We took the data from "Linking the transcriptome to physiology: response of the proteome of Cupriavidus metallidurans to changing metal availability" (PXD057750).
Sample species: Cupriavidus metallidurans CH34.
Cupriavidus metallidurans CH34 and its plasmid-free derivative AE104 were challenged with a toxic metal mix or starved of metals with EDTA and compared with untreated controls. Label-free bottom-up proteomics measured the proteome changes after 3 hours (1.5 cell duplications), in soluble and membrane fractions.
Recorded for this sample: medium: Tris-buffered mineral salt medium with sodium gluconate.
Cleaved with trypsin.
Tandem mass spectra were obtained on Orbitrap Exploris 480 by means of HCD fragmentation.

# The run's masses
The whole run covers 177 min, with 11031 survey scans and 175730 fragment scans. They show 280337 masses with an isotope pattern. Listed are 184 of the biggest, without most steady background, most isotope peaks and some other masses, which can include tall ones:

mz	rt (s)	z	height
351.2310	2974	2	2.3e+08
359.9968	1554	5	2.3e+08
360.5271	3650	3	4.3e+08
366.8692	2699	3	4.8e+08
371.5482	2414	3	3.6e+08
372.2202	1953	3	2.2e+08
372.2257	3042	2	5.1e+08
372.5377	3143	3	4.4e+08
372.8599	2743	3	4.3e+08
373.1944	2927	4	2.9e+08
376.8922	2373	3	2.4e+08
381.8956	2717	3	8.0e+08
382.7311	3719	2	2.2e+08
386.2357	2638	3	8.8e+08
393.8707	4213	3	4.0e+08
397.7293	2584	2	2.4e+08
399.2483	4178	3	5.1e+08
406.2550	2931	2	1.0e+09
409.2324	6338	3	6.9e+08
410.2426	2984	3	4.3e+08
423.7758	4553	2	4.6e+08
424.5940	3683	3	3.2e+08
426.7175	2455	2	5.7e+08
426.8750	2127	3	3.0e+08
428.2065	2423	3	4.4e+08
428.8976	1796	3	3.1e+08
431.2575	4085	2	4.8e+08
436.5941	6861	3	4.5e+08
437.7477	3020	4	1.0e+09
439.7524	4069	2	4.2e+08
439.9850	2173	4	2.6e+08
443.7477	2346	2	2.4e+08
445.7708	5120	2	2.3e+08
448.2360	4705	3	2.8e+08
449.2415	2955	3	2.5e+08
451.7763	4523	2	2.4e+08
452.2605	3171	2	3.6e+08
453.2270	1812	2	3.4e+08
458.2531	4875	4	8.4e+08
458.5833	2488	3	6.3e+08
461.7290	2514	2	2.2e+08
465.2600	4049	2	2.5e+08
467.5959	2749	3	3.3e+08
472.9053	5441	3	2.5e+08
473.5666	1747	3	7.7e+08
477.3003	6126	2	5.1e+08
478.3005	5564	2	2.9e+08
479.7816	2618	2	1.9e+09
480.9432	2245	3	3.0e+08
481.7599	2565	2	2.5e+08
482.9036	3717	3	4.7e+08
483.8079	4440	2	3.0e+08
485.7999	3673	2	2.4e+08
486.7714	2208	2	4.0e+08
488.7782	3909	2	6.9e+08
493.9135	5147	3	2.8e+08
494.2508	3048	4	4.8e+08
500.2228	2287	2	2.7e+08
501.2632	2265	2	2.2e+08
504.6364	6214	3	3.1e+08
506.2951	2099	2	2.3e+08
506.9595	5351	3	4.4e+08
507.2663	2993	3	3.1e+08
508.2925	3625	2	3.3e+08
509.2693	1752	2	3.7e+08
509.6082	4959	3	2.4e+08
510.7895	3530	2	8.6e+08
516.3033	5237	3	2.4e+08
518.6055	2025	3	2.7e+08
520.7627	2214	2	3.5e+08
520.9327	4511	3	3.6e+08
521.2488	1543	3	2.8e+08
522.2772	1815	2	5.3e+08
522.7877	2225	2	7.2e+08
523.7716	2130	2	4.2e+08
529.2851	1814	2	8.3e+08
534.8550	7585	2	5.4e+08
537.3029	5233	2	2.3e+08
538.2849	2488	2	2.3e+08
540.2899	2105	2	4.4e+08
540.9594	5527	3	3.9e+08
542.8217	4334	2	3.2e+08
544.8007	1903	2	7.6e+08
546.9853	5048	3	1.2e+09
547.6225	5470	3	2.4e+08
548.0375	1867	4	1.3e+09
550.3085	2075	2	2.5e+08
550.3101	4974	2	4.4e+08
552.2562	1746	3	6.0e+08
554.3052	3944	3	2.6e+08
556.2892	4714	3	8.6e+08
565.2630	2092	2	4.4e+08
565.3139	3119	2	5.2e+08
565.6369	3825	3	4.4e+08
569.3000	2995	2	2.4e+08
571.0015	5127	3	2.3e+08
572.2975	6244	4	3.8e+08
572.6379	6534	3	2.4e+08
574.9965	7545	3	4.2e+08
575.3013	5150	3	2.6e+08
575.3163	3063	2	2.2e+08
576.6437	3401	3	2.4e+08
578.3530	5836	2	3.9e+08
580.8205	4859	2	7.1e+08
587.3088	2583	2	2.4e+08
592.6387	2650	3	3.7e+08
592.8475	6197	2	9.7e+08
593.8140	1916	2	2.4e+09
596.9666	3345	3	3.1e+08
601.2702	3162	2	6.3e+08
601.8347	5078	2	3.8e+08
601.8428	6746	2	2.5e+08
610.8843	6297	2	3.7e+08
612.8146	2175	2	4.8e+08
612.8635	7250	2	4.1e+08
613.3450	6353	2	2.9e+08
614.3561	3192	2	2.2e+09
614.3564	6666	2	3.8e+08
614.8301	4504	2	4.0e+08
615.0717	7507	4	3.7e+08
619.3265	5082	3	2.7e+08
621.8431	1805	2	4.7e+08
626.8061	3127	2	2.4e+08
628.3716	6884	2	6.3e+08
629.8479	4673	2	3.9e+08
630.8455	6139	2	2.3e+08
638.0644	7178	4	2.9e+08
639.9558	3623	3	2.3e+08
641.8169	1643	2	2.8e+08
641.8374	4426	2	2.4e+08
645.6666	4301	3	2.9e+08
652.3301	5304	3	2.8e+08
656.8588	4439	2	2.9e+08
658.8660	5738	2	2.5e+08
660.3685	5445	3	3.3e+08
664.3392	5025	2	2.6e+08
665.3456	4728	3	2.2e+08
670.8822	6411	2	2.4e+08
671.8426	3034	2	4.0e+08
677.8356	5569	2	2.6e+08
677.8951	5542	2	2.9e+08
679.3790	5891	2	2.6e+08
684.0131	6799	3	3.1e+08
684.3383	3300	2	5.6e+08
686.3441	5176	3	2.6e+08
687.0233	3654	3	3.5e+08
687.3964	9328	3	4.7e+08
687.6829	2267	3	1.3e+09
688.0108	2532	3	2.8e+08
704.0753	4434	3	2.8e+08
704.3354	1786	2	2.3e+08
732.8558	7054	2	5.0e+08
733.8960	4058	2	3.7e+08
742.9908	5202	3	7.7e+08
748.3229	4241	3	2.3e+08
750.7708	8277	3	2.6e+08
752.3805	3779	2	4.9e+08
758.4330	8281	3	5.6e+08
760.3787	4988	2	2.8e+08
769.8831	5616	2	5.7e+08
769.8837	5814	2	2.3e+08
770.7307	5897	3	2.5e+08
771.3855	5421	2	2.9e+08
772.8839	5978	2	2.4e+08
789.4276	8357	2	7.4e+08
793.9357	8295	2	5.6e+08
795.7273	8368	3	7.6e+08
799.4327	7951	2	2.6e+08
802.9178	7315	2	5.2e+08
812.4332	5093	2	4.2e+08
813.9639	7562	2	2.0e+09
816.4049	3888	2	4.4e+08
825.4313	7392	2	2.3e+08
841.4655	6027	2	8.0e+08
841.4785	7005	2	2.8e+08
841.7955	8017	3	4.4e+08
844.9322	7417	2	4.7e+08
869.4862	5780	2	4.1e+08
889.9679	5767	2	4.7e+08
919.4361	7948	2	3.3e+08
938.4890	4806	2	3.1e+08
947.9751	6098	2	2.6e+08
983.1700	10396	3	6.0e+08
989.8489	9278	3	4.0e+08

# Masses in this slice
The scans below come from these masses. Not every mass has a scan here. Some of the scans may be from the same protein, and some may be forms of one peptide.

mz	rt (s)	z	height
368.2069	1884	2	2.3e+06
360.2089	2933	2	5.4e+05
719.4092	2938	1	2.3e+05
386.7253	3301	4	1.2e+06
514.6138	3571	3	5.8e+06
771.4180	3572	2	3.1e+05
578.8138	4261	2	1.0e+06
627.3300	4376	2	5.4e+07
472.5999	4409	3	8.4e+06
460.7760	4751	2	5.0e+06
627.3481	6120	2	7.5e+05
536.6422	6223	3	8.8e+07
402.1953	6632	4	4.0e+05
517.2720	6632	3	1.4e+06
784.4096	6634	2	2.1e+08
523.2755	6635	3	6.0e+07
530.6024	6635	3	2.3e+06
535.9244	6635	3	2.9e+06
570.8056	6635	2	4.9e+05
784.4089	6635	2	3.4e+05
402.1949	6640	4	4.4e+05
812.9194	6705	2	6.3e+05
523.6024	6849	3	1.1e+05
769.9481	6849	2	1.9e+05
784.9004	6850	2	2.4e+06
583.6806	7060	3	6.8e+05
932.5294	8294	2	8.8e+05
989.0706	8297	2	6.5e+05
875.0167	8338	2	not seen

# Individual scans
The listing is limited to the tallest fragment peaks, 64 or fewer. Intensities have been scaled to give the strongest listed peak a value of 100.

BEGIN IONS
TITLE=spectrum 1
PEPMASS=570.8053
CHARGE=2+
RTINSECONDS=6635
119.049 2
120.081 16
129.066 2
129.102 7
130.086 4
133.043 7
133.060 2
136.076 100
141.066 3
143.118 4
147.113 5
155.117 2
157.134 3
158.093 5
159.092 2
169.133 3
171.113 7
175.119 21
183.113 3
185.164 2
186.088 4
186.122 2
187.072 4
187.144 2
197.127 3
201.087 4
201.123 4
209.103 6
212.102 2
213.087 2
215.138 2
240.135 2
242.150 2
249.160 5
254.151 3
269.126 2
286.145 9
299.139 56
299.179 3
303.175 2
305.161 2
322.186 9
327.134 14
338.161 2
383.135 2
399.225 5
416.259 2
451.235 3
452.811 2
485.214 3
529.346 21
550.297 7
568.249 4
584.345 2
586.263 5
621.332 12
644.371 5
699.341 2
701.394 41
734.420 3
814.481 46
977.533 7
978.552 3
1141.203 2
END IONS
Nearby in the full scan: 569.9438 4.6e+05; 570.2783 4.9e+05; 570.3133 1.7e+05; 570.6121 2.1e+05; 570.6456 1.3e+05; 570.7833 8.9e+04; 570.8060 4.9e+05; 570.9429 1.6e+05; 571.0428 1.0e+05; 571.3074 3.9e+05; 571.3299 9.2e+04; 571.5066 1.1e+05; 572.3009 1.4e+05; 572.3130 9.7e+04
Putative peptide: YYIGDLIQR - near certain, 99%
Source protein: DNA-directed RNA polymerase subunit alpha (rpoA, Q1LI63)
Labelled peaks: 136.076 imm Y, 143.118 IG-CO internal, 158.093 y1-NH3, 171.113 IG internal, 175.119 y1, 242.150 IQ internal, 299.139 a2, 303.175 y2, 327.134 b2, 399.225 y7-NH3 2+, 416.259 y3, 529.346 y4, 644.371 y5, 701.394 y6, 814.481 y7, 977.533 y8

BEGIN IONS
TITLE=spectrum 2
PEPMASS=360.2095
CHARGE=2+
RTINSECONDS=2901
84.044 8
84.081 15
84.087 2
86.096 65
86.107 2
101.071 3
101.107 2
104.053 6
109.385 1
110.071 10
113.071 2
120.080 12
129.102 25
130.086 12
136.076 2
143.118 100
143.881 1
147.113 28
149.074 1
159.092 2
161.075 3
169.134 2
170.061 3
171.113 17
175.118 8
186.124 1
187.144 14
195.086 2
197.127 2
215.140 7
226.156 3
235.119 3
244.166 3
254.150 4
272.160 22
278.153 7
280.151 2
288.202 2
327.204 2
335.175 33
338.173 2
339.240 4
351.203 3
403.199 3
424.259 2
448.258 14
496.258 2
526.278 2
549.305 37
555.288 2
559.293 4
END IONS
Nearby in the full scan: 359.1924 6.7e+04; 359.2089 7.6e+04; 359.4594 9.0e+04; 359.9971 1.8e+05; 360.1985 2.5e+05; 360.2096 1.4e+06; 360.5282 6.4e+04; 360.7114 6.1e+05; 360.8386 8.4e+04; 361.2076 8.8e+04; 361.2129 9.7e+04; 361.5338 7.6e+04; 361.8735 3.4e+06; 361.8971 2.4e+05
Putative peptide: GLTLGMK - near certain, 98%
Source protein: DNA-directed RNA polymerase subunit alpha (rpoA, Q1LI63)
Labelled peaks: 84.081 imm K-NH3, 86.096 imm L/I, 101.107 imm K, 104.053 imm M, 129.102 y1-H2O, 130.086 y1-NH3, 143.118 a2, 147.113 y1, 171.113 b2, 187.144 LT-CO internal, 197.127 LT-H2O internal, 215.140 LT internal, 244.166 a3, 254.150 b3-H2O, 272.160 b3, 278.153 y2, 335.175 y3, 351.203 precursor-H2O 2+, 403.199 TLGM internal, 424.259 b5-H2O, 448.258 y4, 549.305 y5

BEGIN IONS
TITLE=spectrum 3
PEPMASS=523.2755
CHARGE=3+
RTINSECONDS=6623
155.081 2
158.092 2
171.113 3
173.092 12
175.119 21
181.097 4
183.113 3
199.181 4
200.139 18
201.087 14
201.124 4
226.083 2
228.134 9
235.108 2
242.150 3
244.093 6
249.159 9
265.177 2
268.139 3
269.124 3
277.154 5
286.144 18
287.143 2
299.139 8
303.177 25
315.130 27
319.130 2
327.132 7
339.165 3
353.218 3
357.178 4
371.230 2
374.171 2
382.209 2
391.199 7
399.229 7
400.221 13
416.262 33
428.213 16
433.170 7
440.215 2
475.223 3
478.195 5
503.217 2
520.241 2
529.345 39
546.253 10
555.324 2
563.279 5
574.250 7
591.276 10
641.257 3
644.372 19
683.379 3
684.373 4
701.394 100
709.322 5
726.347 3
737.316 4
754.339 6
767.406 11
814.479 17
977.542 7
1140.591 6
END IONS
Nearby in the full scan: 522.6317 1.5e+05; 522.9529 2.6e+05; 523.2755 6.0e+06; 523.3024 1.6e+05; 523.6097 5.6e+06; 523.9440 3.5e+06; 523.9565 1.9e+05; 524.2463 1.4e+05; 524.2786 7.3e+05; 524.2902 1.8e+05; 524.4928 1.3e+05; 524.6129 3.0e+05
Against scan 1, the neutral mass is about 427.21 Da heavier. The two peak together, so the shorter may have broken off the longer in the ion source. The peaks in common include scan 1's y1, y2, y3, y4, y5, y6, y7 and y8. Shifted by that mass: that scan's b2 to 754.339 (b6 here).
Putative peptide: AENIYYIGDLIQR - near certain, 99%
Source protein: DNA-directed RNA polymerase subunit alpha (rpoA, Q1LI63)
Labelled peaks: 158.092 y1-NH3, 171.113 IG internal, 173.092 a2, 175.119 y1, 200.139 NI-CO internal, 201.087 b2, 226.083 EN-H2O internal, 228.134 NI internal, 242.150 IQ internal, 244.093 EN internal, 249.159 IY-CO internal, 265.177 y4 2+, 277.154 IY internal, 299.139 YY-CO internal, 303.177 y2, 315.130 b3, 327.132 YY internal, 339.165 ENI-H2O internal, 357.178 ENI internal, 391.199 NIY internal, 400.221 a4, 416.262 y3, 428.213 b4, 440.215 IYY internal, 520.241 ENIY internal, 529.345 y4, 563.279 a5, 574.250 b5-NH3, 591.276 b5, 644.372 y5, 683.379 y6-H2O, 684.373 y11 2+, 701.394 y6, 726.347 a6, 737.316 b6-NH3, 754.339 b6, 814.479 y7, 977.542 y8

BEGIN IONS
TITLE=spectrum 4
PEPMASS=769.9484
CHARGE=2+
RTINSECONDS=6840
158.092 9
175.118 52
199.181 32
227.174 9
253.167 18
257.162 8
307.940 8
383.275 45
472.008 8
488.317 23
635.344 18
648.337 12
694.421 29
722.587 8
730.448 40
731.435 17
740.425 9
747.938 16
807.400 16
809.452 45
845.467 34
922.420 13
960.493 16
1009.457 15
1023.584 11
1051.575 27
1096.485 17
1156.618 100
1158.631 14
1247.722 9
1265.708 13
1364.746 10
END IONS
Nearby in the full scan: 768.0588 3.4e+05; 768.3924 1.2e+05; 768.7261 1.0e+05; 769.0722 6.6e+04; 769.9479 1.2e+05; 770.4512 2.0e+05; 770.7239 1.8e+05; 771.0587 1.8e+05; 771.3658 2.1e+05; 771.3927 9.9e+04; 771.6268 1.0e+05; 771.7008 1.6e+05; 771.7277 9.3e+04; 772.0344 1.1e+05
Putative peptide: LLRPVDDLELTVR - near certain, 99%
Source protein: DNA-directed RNA polymerase subunit alpha (rpoA, Q1LI63)
Labelled peaks: 158.092 y1-NH3, 175.118 y1, 199.181 a2, 227.174 b2, 257.162 y2-NH3, 383.275 b3, 488.317 y4, 694.421 b6, 730.448 y6, 809.452 b7, 845.467 y7, 960.493 y8, 1023.584 a9, 1051.575 b9, 1156.618 y10, 1265.708 b11

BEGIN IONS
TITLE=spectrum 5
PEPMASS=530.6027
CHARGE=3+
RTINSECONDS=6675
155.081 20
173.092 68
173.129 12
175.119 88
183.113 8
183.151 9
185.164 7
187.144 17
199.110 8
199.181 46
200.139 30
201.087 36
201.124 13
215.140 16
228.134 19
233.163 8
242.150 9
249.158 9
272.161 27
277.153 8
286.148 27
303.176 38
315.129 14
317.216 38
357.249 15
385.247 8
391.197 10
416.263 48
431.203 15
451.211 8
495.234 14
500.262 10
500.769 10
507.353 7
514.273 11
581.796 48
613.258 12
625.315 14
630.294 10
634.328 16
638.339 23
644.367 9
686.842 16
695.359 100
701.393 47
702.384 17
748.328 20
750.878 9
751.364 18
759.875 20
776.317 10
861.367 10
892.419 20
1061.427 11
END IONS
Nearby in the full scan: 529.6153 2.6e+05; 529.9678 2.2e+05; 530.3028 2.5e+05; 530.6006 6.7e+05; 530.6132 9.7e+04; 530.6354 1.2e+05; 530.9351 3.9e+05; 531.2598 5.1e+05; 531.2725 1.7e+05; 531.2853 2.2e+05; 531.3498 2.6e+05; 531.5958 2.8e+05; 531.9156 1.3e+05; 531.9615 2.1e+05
Putative peptide: unassigned

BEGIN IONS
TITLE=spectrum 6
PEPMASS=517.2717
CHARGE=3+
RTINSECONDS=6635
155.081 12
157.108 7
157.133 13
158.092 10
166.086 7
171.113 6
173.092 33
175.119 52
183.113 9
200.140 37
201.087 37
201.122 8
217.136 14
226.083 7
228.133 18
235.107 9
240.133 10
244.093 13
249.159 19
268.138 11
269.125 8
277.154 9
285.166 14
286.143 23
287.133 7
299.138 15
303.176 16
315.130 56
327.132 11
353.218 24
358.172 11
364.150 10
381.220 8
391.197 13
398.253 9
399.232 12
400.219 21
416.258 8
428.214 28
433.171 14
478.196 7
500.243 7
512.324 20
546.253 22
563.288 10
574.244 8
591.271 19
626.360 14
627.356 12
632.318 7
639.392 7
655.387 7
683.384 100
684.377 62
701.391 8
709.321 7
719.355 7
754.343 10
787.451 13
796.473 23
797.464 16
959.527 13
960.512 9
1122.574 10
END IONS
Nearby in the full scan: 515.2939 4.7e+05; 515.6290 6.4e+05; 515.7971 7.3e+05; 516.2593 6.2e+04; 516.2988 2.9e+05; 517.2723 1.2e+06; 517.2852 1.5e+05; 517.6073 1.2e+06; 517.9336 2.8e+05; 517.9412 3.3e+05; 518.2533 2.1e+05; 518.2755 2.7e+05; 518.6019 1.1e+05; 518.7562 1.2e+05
Compared with scan 3, the neutral mass is about 18.01 Da lighter. Shared peaks include that scan's b2, b3, b4, b5, b6, y1, y2 and y3. Shifted by that mass: that scan's y5 to 626.360, y6 to 683.384, y7 to 796.473, y8 to 959.527.
Putative peptide: AENIYYIGD(-18.01)LIQR - very likely, 85%
Source protein: DNA-directed RNA polymerase subunit alpha (rpoA, Q1LI63)
Labelled peaks: 157.108 y1-H2O, 158.092 y1-NH3, 171.113 IG internal, 173.092 a2, 175.119 y1, 200.140 NI-CO internal, 201.087 b2, 226.083 EN-H2O internal, 228.133 NI internal, 244.093 EN internal, 249.159 IY-CO internal, 277.154 IY internal, 285.166 y2-H2O, 287.133 a3, 299.138 YY-CO internal, 303.176 y2, 315.130 b3, 327.132 YY internal, 391.197 NIY internal, 398.253 y3-H2O, 399.232 y3-NH3, 400.219 a4, 416.258 y3, 428.214 b4, 512.324 y4-NH3, 574.244 b5-NH3, 591.271 b5, 626.360 y5, 683.384 y6, 754.343 b6, 796.473 y7, 959.527 y8, 1122.574 y9

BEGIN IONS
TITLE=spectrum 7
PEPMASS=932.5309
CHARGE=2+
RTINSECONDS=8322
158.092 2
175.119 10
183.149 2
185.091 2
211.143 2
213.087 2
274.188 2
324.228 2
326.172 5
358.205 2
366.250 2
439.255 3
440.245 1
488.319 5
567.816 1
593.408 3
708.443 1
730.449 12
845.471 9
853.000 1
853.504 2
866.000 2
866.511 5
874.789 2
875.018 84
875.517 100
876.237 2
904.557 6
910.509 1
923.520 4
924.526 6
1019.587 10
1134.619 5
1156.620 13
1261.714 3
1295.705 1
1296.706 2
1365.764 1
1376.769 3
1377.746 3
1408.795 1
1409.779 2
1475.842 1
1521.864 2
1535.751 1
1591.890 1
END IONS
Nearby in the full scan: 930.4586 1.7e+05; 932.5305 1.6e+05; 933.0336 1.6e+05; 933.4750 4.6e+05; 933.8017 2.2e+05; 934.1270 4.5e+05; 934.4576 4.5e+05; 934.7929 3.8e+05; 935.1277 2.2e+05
Relative to scan 4, this peptide measures about 325.16 Da heavier. Shared peaks include that scan's y1, y4, y6, y7 and y10. Moved by the same mass: that scan's b3 to 708.443 (b6 here), b6 to 1019.587 (b9 here), b7 to 1134.619 (b10 here).
Putative peptide: DPILLRPVDDLELTVR - near certain, 99%
Source protein: DNA-directed RNA polymerase subunit alpha (rpoA, Q1LI63)
Labelled peaks: 158.092 y1-NH3, 175.119 y1, 183.149 PI-CO internal, 185.091 a2, 211.143 PI internal, 213.087 b2, 274.188 y2, 324.228 PIL internal, 326.172 b3, 358.205 y3-NH3, 439.255 b4, 488.319 y4, 567.816 b10 2+, 708.443 b6, 730.449 y6, 845.471 y7, 866.000 y15-H2O 2+, 866.511 y15-NH3 2+, 875.018 y15 2+, 875.517 y15 2+ 13C, 904.557 b8, 923.520 precursor-H2O 2+, 1019.587 b9, 1134.619 b10, 1156.620 y10, 1295.705 y11-NH3, 1296.706 y11-NH3 13C, 1408.795 y12-NH3, 1521.864 y13-NH3

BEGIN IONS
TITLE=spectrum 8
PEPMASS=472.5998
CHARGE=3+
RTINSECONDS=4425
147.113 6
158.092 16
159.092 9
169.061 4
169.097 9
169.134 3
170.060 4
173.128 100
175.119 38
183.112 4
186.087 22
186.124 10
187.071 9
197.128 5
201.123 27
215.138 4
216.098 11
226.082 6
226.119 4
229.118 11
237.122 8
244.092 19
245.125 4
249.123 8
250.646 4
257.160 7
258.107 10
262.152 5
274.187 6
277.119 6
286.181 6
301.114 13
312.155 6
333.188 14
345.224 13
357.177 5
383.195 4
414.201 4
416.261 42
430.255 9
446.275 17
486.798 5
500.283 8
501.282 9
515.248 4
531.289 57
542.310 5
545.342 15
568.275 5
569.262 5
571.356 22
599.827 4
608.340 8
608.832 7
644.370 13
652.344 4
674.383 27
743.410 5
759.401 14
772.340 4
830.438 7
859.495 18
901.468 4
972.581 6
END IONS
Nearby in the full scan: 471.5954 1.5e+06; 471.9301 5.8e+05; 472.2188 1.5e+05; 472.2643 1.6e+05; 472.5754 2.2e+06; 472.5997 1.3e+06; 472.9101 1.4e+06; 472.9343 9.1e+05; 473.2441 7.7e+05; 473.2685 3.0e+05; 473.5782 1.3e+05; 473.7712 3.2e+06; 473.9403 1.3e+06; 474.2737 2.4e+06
Putative peptide: SLNEIK(+57.02)EVLASR - very likely, 90%
Source protein: DNA-directed RNA polymerase subunit alpha (rpoA, Q1LI63)
Labelled peaks: 158.092 y1-NH3, 173.128 a2, 175.119 y1, 183.112 b2-H2O, 201.123 b2, 216.098 NE-CO internal, 226.082 NE-H2O internal, 229.118 EV internal, 244.092 NE internal, 245.125 y2-NH3, 262.152 y2, 333.188 y3, 357.177 LNE internal, 430.255 y7 2+, 446.275 y4, 486.798 y8 2+, 542.310 b9 2+, 545.342 y5, 599.827 y10-NH3 2+, 608.340 y10 2+, 674.383 y6, 859.495 y7, 972.581 y8

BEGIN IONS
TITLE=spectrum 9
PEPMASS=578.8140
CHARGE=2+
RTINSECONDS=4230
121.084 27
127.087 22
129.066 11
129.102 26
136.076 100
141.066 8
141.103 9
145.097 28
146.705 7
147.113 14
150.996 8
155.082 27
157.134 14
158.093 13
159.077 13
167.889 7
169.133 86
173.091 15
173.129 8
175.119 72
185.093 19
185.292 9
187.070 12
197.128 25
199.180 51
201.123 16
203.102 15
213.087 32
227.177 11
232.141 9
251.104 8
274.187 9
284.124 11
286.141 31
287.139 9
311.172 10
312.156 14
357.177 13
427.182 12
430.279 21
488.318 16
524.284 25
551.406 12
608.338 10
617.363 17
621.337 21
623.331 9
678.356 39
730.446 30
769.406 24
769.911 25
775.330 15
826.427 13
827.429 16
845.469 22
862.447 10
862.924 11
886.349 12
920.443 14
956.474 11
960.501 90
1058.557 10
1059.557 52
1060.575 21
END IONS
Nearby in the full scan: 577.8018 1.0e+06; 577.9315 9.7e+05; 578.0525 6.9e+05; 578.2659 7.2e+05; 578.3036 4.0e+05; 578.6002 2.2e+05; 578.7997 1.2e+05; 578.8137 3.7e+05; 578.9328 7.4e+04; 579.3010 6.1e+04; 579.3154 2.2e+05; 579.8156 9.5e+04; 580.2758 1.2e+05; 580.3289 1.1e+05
Relative to scan 4, this peptide measures about 382.27 Da lighter. Recurring here: scan 4's y1, y4, y6, y7 and y8. Moved by the same mass: that scan's b6 to 312.156 (b3 here), b7 to 427.182 (b4 here).
Putative peptide: PVDDLELTVR - near certain, 99%
Source protein: DNA-directed RNA polymerase subunit alpha (rpoA, Q1LI63)
Labelled peaks: 158.093 y1-NH3, 169.133 a2, 175.119 y1, 197.128 b2, 274.187 y2, 312.156 b3, 427.182 b4, 488.318 y4, 617.363 y5, 730.446 y6, 845.469 y7, 960.501 y8

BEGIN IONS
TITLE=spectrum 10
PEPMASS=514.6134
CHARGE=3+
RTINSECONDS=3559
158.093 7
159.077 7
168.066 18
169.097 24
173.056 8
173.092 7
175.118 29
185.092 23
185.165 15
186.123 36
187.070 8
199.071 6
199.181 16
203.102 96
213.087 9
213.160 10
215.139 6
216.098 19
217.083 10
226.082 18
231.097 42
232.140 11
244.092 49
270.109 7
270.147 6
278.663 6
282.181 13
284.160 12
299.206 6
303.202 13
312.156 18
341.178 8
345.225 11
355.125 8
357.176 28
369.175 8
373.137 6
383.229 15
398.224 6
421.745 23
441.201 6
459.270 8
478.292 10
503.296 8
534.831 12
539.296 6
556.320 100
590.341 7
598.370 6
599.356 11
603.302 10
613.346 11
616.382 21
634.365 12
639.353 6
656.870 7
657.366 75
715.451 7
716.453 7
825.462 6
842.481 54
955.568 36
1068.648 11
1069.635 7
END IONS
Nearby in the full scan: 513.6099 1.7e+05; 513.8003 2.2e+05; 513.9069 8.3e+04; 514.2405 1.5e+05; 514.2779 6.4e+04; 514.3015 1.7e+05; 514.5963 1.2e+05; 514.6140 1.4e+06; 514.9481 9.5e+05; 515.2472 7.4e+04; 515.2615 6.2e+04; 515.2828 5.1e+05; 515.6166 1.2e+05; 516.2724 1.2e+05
Putative peptide: TENELLK(+57.02)TPNLGR - very likely, 90%
Source protein: DNA-directed RNA polymerase subunit alpha (rpoA, Q1LI63)
Labelled peaks: 158.093 y1-NH3, 175.118 y1, 203.102 a2, 213.087 b2-H2O, 216.098 EN-CO internal, 226.082 EN-H2O internal, 231.097 b2, 232.140 y2, 244.092 EN internal, 270.147 y5-NH3 2+, 278.663 y5 2+, 299.206 LK(+57.02) internal, 345.225 y3, 355.125 ENE-H2O internal, 357.176 NEL internal, 373.137 ENE internal, 421.745 y7 2+, 459.270 y4, 478.292 y8 2+, 534.831 y9 2+, 539.296 y5-NH3, 556.320 y5, 590.341 y10-H2O 2+, 599.356 y10 2+, 639.353 y6-H2O, 657.366 y6, 825.462 y7-NH3, 842.481 y7, 955.568 y8, 1068.648 y9

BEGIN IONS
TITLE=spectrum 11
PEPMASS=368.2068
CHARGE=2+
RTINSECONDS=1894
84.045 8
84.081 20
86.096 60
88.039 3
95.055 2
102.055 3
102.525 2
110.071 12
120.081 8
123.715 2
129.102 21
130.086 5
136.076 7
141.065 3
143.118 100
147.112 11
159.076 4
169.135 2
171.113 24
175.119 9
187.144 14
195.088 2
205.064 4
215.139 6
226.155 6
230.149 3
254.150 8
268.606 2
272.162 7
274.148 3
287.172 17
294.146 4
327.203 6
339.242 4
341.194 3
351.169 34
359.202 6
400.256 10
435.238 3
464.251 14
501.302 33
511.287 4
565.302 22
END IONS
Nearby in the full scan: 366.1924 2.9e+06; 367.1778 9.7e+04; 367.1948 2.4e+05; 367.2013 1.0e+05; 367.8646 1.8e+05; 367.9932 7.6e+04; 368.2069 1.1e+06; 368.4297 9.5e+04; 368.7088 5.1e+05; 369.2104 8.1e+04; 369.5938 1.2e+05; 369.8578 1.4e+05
Against scan 2, the neutral mass is about 15.99 Da heavier. Recurring here: scan 2's b2, b3 and y1. Shifted by that mass: that scan's y2 to 294.146, y3 to 351.169, y4 to 464.251, y5 to 565.302.
Putative peptide: GLTLGM(+15.99)K - near certain, 99%
Source protein: DNA-directed RNA polymerase subunit alpha (rpoA, Q1LI63)
Labelled peaks: 84.081 imm K-NH3, 86.096 imm L/I, 129.102 y1-H2O, 130.086 y1-NH3, 143.118 a2, 147.112 y1, 171.113 b2, 187.144 LT-CO internal, 205.064 GM(+15.99) internal, 215.139 LT internal, 230.149 y2-CH4SO, 254.150 b3-H2O, 272.162 b3, 274.148 y5-H2O 2+, 287.172 y3-CH4SO, 294.146 y2, 351.169 y3, 359.202 precursor-H2O 2+, 400.256 y4-CH4SO, 464.251 y4, 501.302 y5-CH4SO, 565.302 y5

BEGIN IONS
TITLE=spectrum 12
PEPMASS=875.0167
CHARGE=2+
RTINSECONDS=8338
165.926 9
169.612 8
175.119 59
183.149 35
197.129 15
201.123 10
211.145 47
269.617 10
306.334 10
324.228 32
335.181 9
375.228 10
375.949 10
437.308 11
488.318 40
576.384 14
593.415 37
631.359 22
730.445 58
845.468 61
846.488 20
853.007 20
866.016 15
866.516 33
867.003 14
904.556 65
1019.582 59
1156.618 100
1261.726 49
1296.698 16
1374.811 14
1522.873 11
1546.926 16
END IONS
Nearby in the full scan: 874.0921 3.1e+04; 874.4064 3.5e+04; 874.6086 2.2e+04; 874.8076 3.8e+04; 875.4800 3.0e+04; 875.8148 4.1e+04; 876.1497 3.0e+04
Relative to scan 7, the neutral mass is about 115.03 Da lighter. The peaks in common include scan 7's y1, y4, y6, y7 and y10. Shifted by that mass: that scan's b3 to 211.145 (b2 here), b4 to 324.228 (b3 here), b6 to 593.415 (b5 here), b9 to 904.556 (b8 here), b10 to 1019.582 (b9 here).
Putative peptide: PILLRPVDDLELTVR - near certain, 99%
Source protein: DNA-directed RNA polymerase subunit alpha (rpoA, Q1LI63)
Labelled peaks: 175.119 y1, 183.149 a2, 197.129 PV internal, 201.123 TV internal, 211.145 b2, 324.228 b3, 375.228 y3, 437.308 b4, 488.318 y4, 576.384 b5-NH3, 593.415 b5, 631.359 b11 2+, 730.445 y6, 845.468 y7, 866.016 precursor-H2O 2+, 866.516 precursor-NH3 2+, 904.556 b8, 1019.582 b9, 1156.618 y10, 1261.726 b11, 1374.811 b12

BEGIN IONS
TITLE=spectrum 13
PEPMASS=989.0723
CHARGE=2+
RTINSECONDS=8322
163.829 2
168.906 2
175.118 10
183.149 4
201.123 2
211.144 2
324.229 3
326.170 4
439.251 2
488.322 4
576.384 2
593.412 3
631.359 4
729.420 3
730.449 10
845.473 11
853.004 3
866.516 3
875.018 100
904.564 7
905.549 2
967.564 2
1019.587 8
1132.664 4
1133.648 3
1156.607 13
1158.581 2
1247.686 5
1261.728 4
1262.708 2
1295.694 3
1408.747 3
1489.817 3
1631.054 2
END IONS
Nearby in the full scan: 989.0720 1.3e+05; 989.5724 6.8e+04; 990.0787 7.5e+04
Compared with scan 7, the neutral mass is about 113.08 Da heavier. Shared peaks include that scan's y1, y4, y6, y7, y10 and y15 2+. Shifted by that mass: scan 7's b2 to 326.170 (b3 here), b3 to 439.251 (b4 here), b9 to 1132.664 (b10 here), b10 to 1247.686 (b11 here).
Putative peptide: IDPILLRPVDDLELTVR - near certain, 99%
Source protein: DNA-directed RNA polymerase subunit alpha (rpoA, Q1LI63)
Labelled peaks: 175.118 y1, 183.149 PI-CO internal, 201.123 a2, 211.144 PI internal, 324.229 PIL internal, 326.170 b3, 439.251 b4, 488.322 y4, 593.412 PILLR internal, 730.449 y6, 845.473 y7, 866.516 y15-NH3 2+, 875.018 y15 2+, 1132.664 b10, 1156.607 y10, 1247.686 b11, 1295.694 y11-NH3, 1489.817 b13

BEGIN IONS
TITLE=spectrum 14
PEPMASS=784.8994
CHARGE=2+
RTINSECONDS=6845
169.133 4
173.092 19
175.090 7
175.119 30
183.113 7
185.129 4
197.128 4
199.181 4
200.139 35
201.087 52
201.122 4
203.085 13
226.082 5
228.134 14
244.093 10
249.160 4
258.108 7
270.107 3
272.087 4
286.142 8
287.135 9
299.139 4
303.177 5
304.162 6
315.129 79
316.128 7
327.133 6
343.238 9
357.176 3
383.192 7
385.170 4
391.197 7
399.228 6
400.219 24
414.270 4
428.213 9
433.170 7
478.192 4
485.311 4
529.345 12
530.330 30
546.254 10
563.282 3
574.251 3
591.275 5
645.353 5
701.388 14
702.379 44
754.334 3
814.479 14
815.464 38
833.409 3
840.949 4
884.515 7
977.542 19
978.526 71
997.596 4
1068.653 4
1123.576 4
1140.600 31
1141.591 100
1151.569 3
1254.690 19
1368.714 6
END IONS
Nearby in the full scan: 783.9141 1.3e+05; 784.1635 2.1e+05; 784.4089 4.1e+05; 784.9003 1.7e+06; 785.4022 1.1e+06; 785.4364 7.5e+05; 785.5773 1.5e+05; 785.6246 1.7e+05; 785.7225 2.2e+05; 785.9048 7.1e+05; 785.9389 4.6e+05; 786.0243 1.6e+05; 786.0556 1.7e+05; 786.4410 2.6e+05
Against scan 3, the neutral mass is about 0.98 Da heavier. The peaks in common include that scan's b2, b3, b4, b5, b6 and y1. Shifted by that mass: scan 3's y2 to 304.162, y4 to 530.330, y5 to 645.353, y6 to 702.379, y7 to 815.464.
Putative peptide: AENIYYIGDLIQ(+0.98)R - near certain, 98%
Source protein: DNA-directed RNA polymerase subunit alpha (rpoA, Q1LI63)
Labelled peaks: 173.092 a2, 175.119 y1, 200.139 NI-CO internal, 201.087 b2, 226.082 EN-H2O internal, 228.134 NI internal, 244.093 EN internal, 286.142 IGD internal, 287.135 a3, 299.139 YY-CO internal, 304.162 y2, 315.129 b3, 327.133 YY internal, 357.176 ENI internal, 391.197 NIY internal, 399.228 y7-H2O 2+, 400.219 y3-NH3, 428.213 b4, 530.330 y4, 563.282 a5, 574.251 b5-NH3, 591.275 b5, 645.353 y5, 702.379 y6, 754.334 b6, 815.464 y7, 978.526 y8, 1123.576 y9-H2O, 1141.591 y9, 1254.690 y10, 1368.714 y11

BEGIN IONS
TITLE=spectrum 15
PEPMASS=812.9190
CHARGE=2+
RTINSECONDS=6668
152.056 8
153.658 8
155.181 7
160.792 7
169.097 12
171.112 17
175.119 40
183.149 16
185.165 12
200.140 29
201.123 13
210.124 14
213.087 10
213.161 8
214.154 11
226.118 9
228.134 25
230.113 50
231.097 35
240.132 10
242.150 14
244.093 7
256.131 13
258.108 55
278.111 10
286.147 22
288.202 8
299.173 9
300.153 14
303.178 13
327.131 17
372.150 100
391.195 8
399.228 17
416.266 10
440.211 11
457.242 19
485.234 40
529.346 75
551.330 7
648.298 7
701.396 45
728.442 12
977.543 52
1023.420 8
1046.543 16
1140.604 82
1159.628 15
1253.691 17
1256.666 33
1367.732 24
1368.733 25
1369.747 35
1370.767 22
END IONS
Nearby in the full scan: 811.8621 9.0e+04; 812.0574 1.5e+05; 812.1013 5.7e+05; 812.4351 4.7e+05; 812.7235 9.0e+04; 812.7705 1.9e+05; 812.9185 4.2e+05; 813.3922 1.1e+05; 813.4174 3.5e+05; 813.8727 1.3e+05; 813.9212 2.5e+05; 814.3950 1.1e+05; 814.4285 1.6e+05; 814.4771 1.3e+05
Relative to scan 3, the neutral mass is about 57.02 Da heavier. Shared peaks include scan 3's y1, y2, y3, y4, y6 and y8. Shifted by that mass: scan 3's b2 to 258.108, b3 to 372.150, b4 to 485.234, b5 to 648.298.
Putative peptide: (+57.02)-AENIYYIGDLIQR - likely, 70%
Source protein: DNA-directed RNA polymerase subunit alpha (rpoA, Q1LI63), if the peptide is right
Labelled peaks: 171.112 IG internal, 175.119 y1, 200.140 NI-CO internal, 214.154 IQ-CO internal, 228.134 NI internal, 230.113 a2, 242.150 IQ internal, 244.093 EN internal, 258.108 b2, 303.178 y2, 327.131 YY internal, 372.150 b3, 391.195 NIY internal, 416.266 y3, 457.242 a4, 485.234 b4, 529.346 y4, 648.298 b5, 701.396 y6, 977.543 y8, 1140.604 y9, 1253.691 y10, 1367.732 y11, 1368.733 y11 13C, 1369.747 y11 13C2

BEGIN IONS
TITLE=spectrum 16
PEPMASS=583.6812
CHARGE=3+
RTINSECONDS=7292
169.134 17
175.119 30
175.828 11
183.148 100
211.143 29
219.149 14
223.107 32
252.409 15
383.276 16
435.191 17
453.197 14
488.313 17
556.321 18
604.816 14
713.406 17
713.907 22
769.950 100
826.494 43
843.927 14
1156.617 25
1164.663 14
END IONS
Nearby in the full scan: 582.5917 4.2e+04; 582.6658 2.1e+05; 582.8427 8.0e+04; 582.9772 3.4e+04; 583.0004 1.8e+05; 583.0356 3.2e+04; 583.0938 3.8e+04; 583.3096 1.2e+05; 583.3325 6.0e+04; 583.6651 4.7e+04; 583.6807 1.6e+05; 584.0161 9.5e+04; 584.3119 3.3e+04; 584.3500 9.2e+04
Same neutral mass as scan 12, in a different charge state, but 17 min earlier. The peaks in common include that scan's b2, y1, y4 and y10.
Putative peptide: PILLRPVDDLELTVR - very likely, 90%
Source protein: DNA-directed RNA polymerase subunit alpha (rpoA, Q1LI63)
Labelled peaks: 175.119 y1, 183.148 a2, 211.143 b2, 383.276 LLR internal, 488.313 y4, 713.406 y12 2+, 713.907 y12 2+ 13C, 769.950 y13 2+, 826.494 y14 2+, 1156.617 y10

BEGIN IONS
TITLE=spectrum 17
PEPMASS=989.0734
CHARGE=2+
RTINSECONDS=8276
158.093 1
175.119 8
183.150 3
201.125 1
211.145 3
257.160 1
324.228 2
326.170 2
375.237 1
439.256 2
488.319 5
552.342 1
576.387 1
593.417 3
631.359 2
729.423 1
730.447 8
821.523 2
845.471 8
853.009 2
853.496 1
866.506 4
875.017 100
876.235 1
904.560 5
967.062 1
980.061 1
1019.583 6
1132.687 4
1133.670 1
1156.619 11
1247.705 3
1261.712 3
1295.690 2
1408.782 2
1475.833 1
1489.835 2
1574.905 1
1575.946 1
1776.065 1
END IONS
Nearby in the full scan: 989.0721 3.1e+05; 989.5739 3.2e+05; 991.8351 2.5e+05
Same precursor as scan 13. The peaks in common include that scan's b11, b13, y1, y4, y6, y7, y10 and y15 2+.
Putative peptide: IDPILLRPVDDLELTVR - near certain, 99%
Source protein: DNA-directed RNA polymerase subunit alpha (rpoA, Q1LI63)
Labelled peaks: 158.093 y1-NH3, 175.119 y1, 183.150 PI-CO internal, 201.125 a2, 211.145 PI internal, 257.160 y2-NH3, 324.228 PIL internal, 326.170 b3, 375.237 y3, 439.256 b4, 488.319 y4, 552.342 b5, 593.417 PILLR internal, 730.447 y6, 821.523 b7, 845.471 y7, 866.506 y15-NH3 2+, 875.017 y15 2+, 980.061 precursor-H2O 2+, 1132.687 b10, 1156.619 y10, 1247.705 b11, 1295.690 y11-NH3, 1408.782 y12-NH3, 1489.835 b13

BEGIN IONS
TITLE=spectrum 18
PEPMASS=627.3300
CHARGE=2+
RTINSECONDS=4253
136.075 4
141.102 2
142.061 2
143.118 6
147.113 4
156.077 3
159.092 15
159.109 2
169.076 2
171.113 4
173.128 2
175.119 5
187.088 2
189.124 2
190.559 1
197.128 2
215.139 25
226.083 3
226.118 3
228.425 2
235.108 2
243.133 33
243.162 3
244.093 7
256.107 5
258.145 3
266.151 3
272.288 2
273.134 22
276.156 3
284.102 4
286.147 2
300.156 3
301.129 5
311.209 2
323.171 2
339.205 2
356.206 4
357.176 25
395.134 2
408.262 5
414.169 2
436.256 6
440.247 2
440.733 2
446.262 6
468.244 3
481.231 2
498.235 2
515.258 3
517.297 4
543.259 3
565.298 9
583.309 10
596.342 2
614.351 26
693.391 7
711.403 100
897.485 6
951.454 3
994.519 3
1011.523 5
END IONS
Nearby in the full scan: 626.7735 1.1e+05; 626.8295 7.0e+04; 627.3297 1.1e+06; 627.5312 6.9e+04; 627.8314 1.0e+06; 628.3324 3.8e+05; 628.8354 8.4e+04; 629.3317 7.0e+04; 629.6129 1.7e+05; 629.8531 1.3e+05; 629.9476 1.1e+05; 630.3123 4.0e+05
Putative peptide: LENWPPAGLEK - near certain, 99%
Source protein: DNA-directed RNA polymerase subunit alpha (rpoA, Q1LI63)
Labelled peaks: 143.118 GL-CO internal, 147.113 y1, 159.092 imm W, 171.113 GL internal, 215.139 a2, 226.083 EN-H2O internal, 226.118 PAG internal, 243.133 b2, 244.093 EN internal, 258.145 y2-H2O, 266.151 PPA internal, 273.134 NW-CO internal, 276.156 y2, 300.156 GLE internal, 301.129 NW internal, 323.171 PPAG internal, 339.205 PAGL internal, 356.206 y7 2+, 357.176 b3, 436.256 PPAGL internal, 440.247 y8-H2O 2+, 440.733 y8-NH3 2+, 446.262 y4, 468.244 PAGLE internal, 515.258 a4, 517.297 y5, 543.259 b4, 565.298 PPAGLE internal, 596.342 y6-H2O, 614.351 y6, 693.391 y7-H2O, 711.403 y7, 897.485 y8, 1011.523 y9

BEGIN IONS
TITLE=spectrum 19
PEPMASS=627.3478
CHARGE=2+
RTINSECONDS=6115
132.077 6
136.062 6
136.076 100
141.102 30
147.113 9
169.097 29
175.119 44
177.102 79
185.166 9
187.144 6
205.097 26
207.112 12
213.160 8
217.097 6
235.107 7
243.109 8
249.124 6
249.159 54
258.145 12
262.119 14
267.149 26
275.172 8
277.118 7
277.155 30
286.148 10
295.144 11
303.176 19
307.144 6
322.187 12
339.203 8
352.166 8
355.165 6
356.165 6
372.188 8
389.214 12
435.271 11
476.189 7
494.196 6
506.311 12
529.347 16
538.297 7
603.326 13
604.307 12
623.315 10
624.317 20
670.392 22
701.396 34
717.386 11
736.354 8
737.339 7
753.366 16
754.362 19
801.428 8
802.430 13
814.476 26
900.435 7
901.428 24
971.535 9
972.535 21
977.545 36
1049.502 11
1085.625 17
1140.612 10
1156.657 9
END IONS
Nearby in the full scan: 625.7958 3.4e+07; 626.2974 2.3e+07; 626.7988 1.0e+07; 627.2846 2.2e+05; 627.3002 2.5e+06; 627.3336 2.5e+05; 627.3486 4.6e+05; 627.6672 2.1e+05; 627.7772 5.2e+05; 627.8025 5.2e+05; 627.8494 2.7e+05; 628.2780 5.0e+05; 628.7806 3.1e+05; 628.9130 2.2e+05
Against scan 1, this peptide measures about 113.09 Da heavier. Recurring here: scan 1's y1, y2, y4, y6, y7 and y8.
Putative peptide: IYYIGDLIQR - near certain, 99%
Source protein: DNA-directed RNA polymerase subunit alpha (rpoA, Q1LI63)
Labelled peaks: 136.076 imm Y, 175.119 y1, 249.159 a2, 277.155 b2, 286.148 y2-NH3, 303.176 y2, 529.347 y4, 701.396 y6, 814.476 y7, 977.545 y8, 1140.612 y9

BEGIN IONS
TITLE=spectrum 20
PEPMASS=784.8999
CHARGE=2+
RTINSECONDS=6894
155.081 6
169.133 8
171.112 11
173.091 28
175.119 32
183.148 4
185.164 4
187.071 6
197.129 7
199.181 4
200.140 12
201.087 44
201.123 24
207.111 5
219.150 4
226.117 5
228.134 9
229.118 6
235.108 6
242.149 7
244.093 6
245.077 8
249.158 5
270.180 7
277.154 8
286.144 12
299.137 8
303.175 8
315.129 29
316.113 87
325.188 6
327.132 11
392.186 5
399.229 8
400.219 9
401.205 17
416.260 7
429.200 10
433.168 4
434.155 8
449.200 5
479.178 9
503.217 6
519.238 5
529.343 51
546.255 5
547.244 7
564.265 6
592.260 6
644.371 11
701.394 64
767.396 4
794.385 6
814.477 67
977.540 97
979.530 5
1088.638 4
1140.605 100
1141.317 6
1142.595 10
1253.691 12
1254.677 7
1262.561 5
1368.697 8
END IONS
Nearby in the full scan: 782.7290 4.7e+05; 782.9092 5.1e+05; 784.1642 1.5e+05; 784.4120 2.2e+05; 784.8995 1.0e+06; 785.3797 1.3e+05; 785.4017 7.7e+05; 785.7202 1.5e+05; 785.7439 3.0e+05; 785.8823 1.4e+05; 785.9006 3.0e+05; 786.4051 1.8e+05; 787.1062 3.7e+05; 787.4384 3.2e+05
Against scan 3, the neutral mass is about 0.98 Da heavier. Shared peaks include scan 3's y1, y2, y3, y4, y5, y6, y7 and y8. Shifted by that mass: scan 3's b3 to 316.113, b4 to 429.200, b5 to 592.260.
Putative peptide: AEN(+0.98)IYYIGDLIQR - near certain, 99%
Source protein: DNA-directed RNA polymerase subunit alpha (rpoA, Q1LI63)
Labelled peaks: 171.112 IG internal, 173.091 a2, 175.119 y1, 201.087 b2, 201.123 N(+0.98)I-CO internal, 229.118 N(+0.98)I internal, 242.149 IQ internal, 245.077 EN(+0.98) internal, 249.158 IY-CO internal, 277.154 IY internal, 299.137 YY-CO internal, 303.175 y2, 316.113 b3, 327.132 YY internal, 401.205 a4, 416.260 y3, 429.200 b4, 449.200 YIGD internal, 529.343 y4, 564.265 a5, 592.260 b5, 644.371 y5, 701.394 y6, 814.477 y7, 977.540 y8, 1140.605 y9, 1253.691 y10

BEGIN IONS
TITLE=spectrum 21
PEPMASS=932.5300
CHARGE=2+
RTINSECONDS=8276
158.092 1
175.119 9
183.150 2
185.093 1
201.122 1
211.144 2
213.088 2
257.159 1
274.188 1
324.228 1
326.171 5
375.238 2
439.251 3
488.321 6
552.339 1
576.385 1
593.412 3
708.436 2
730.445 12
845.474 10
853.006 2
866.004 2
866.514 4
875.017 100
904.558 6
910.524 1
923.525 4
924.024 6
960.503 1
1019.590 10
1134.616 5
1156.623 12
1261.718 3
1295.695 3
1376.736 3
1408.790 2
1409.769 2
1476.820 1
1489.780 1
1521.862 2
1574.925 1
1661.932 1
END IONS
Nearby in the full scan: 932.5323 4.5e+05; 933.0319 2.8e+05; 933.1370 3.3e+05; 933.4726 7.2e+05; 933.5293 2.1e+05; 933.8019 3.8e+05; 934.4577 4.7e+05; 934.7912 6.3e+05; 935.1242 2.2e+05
The same precursor as scan 7. Recurring here: scan 7's b10, y1, y2, y4, y6, y7, y10 and y15 2+.
Putative peptide: DPILLRPVDDLELTVR - near certain, 99%
Source protein: DNA-directed RNA polymerase subunit alpha (rpoA, Q1LI63)
Labelled peaks: 158.092 y1-NH3, 175.119 y1, 183.150 PI-CO internal, 185.093 a2, 201.122 TV internal, 211.144 PI internal, 213.088 b2, 257.159 y2-NH3, 274.188 y2, 324.228 PIL internal, 326.171 b3, 375.238 y3, 439.251 b4, 488.321 y4, 552.339 b5, 593.412 PILLR internal, 708.436 b6, 730.445 y6, 845.474 y7, 866.004 y15-H2O 2+, 866.514 y15-NH3 2+, 875.017 y15 2+, 904.558 b8, 923.525 precursor-H2O 2+, 924.024 precursor-NH3 2+, 960.503 y8, 1019.590 b9, 1134.616 b10, 1156.623 y10, 1295.695 y11-NH3, 1376.736 b12, 1408.790 y12-NH3, 1521.862 y13-NH3

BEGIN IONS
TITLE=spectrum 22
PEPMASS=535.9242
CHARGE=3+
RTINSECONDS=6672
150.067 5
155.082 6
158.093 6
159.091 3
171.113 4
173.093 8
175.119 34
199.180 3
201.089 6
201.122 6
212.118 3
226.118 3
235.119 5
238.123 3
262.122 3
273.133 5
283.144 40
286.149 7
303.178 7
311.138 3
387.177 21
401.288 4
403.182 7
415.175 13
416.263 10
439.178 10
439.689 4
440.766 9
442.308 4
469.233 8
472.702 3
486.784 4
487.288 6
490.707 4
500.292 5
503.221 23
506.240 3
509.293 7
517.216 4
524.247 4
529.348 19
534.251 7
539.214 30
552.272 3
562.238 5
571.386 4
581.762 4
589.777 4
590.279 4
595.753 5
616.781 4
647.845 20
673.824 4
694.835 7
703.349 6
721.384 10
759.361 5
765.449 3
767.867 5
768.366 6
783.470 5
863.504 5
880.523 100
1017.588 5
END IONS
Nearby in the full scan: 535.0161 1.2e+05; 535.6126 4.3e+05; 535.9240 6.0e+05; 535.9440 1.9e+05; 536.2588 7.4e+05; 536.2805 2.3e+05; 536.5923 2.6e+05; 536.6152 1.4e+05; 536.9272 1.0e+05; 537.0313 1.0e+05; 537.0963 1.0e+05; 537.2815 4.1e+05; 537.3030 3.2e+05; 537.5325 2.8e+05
Compared with scan 3, the neutral mass is about 37.95 Da heavier. Shared peaks include scan 3's b2, y1, y2, y3 and y4. Moved by the same mass, divided by the ion's charge: scan 3's y11 2+ to 703.349.
Putative peptide: AENIYYIGDLIQR plus a calcium ion in place of two protons (+37.947 Da), site not determined - very likely, 90%
Source protein: DNA-directed RNA polymerase subunit alpha (rpoA, Q1LI63)
Labelled peaks: 158.093 y1-NH3, 173.093 a2, 175.119 y1, 201.089 b2, 286.149 y2-NH3, 303.178 y2, 416.263 y3, 469.233 y11 3+, 529.348 y4, 589.777 y9 2+, 590.279 y9 2+ 13C, 694.835 y11-NH3 2+, 703.349 y11 2+, 759.361 y12-NH3 2+, 767.867 y12 2+, 768.366 y12 2+ 13C

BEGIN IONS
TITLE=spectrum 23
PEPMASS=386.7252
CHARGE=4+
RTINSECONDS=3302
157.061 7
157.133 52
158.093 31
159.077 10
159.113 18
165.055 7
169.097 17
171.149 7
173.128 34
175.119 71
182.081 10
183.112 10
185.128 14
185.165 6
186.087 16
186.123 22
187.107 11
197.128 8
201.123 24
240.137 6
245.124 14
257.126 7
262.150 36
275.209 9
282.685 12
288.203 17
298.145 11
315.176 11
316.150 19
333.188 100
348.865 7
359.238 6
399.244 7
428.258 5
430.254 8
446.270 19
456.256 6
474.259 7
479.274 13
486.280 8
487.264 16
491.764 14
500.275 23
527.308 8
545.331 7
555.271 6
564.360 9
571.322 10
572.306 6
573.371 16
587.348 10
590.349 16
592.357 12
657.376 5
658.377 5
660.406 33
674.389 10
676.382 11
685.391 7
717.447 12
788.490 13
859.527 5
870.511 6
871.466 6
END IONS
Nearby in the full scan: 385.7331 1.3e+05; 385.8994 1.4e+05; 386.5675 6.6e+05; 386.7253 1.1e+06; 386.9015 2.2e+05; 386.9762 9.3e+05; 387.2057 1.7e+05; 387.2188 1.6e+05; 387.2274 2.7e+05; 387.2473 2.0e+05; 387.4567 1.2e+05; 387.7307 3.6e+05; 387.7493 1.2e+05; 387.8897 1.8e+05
Compared with scan 8, the neutral mass is about 128.09 Da heavier. Recurring here: that scan's y1, y2, y3, y4, y5, y6 and y7 2+.
Putative peptide: KSLNEIK(+57.02)EVLASR - likely, 70%
Source protein: DNA-directed RNA polymerase subunit alpha (rpoA, Q1LI63), if the peptide is right
Labelled peaks: 158.093 y1-NH3, 175.119 y1, 245.124 y2-NH3, 262.150 y2, 315.176 y3-H2O, 333.188 y3, 428.258 b11 3+, 430.254 y7 2+, 446.270 y4, 491.764 b8-NH3 2+, 500.275 b8 2+, 545.331 y5, 555.271 b5-NH3, 572.306 b5, 674.389 y6, 676.382 b12-H2O 2+, 685.391 b6, 870.511 b7

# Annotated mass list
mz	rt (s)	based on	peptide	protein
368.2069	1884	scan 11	GLTLGM(+15.99)K	rpoA
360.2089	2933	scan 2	GLTLGMK	rpoA
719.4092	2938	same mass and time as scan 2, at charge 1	GLTLGMK	rpoA
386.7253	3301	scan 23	KSLNEIK(+57.02)EVLASR (uncertain)	rpoA, if the peptide is right
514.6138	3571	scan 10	TENELLK(+57.02)TPNLGR	rpoA
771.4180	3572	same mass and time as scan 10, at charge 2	TENELLK(+57.02)TPNLGR	rpoA
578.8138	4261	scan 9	PVDDLELTVR	rpoA
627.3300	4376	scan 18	LENWPPAGLEK	rpoA
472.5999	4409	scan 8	SLNEIK(+57.02)EVLASR	rpoA
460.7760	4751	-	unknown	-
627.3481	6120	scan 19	IYYIGDLIQR	rpoA
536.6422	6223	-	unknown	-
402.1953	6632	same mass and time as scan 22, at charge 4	AENIYYIGDLIQR plus a calcium ion in place of two protons (+37.947 Da), site not determined	rpoA
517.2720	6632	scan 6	AENIYYIGD(-18.01)LIQR	rpoA
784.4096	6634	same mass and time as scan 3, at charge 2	AENIYYIGDLIQR	rpoA
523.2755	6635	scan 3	AENIYYIGDLIQR	rpoA
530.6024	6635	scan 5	unknown	-
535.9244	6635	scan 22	AENIYYIGDLIQR plus a calcium ion in place of two protons (+37.947 Da), site not determined	rpoA
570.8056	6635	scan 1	YYIGDLIQR	rpoA
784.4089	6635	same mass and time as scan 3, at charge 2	AENIYYIGDLIQR	rpoA
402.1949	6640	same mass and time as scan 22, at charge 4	AENIYYIGDLIQR plus a calcium ion in place of two protons (+37.947 Da), site not determined	rpoA
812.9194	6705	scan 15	(+57.02)-AENIYYIGDLIQR (uncertain)	rpoA, if the peptide is right
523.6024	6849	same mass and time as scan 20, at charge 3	AEN(+0.98)IYYIGDLIQR	rpoA
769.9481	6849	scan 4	LLRPVDDLELTVR	rpoA
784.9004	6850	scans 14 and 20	AEN(+0.98)IYYIGDLIQR	rpoA
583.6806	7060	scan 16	PILLRPVDDLELTVR	rpoA
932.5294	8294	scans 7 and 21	DPILLRPVDDLELTVR	rpoA
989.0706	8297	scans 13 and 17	IDPILLRPVDDLELTVR	rpoA
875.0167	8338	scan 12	PILLRPVDDLELTVR	rpoA

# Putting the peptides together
- Scans 1, 2, 3, 4, 6, 7, 8, 9, 10, 11, 12, 13, 14, 16, 17, 18, 19, 20, 21 and 22: 12 peptides of DNA-directed RNA polymerase subunit alpha (rpoA, Q1LI63). These scans cover residues 247-263, 270-295 and 297-326 of its 326 residues. Scans 15 and 23 may belong here too.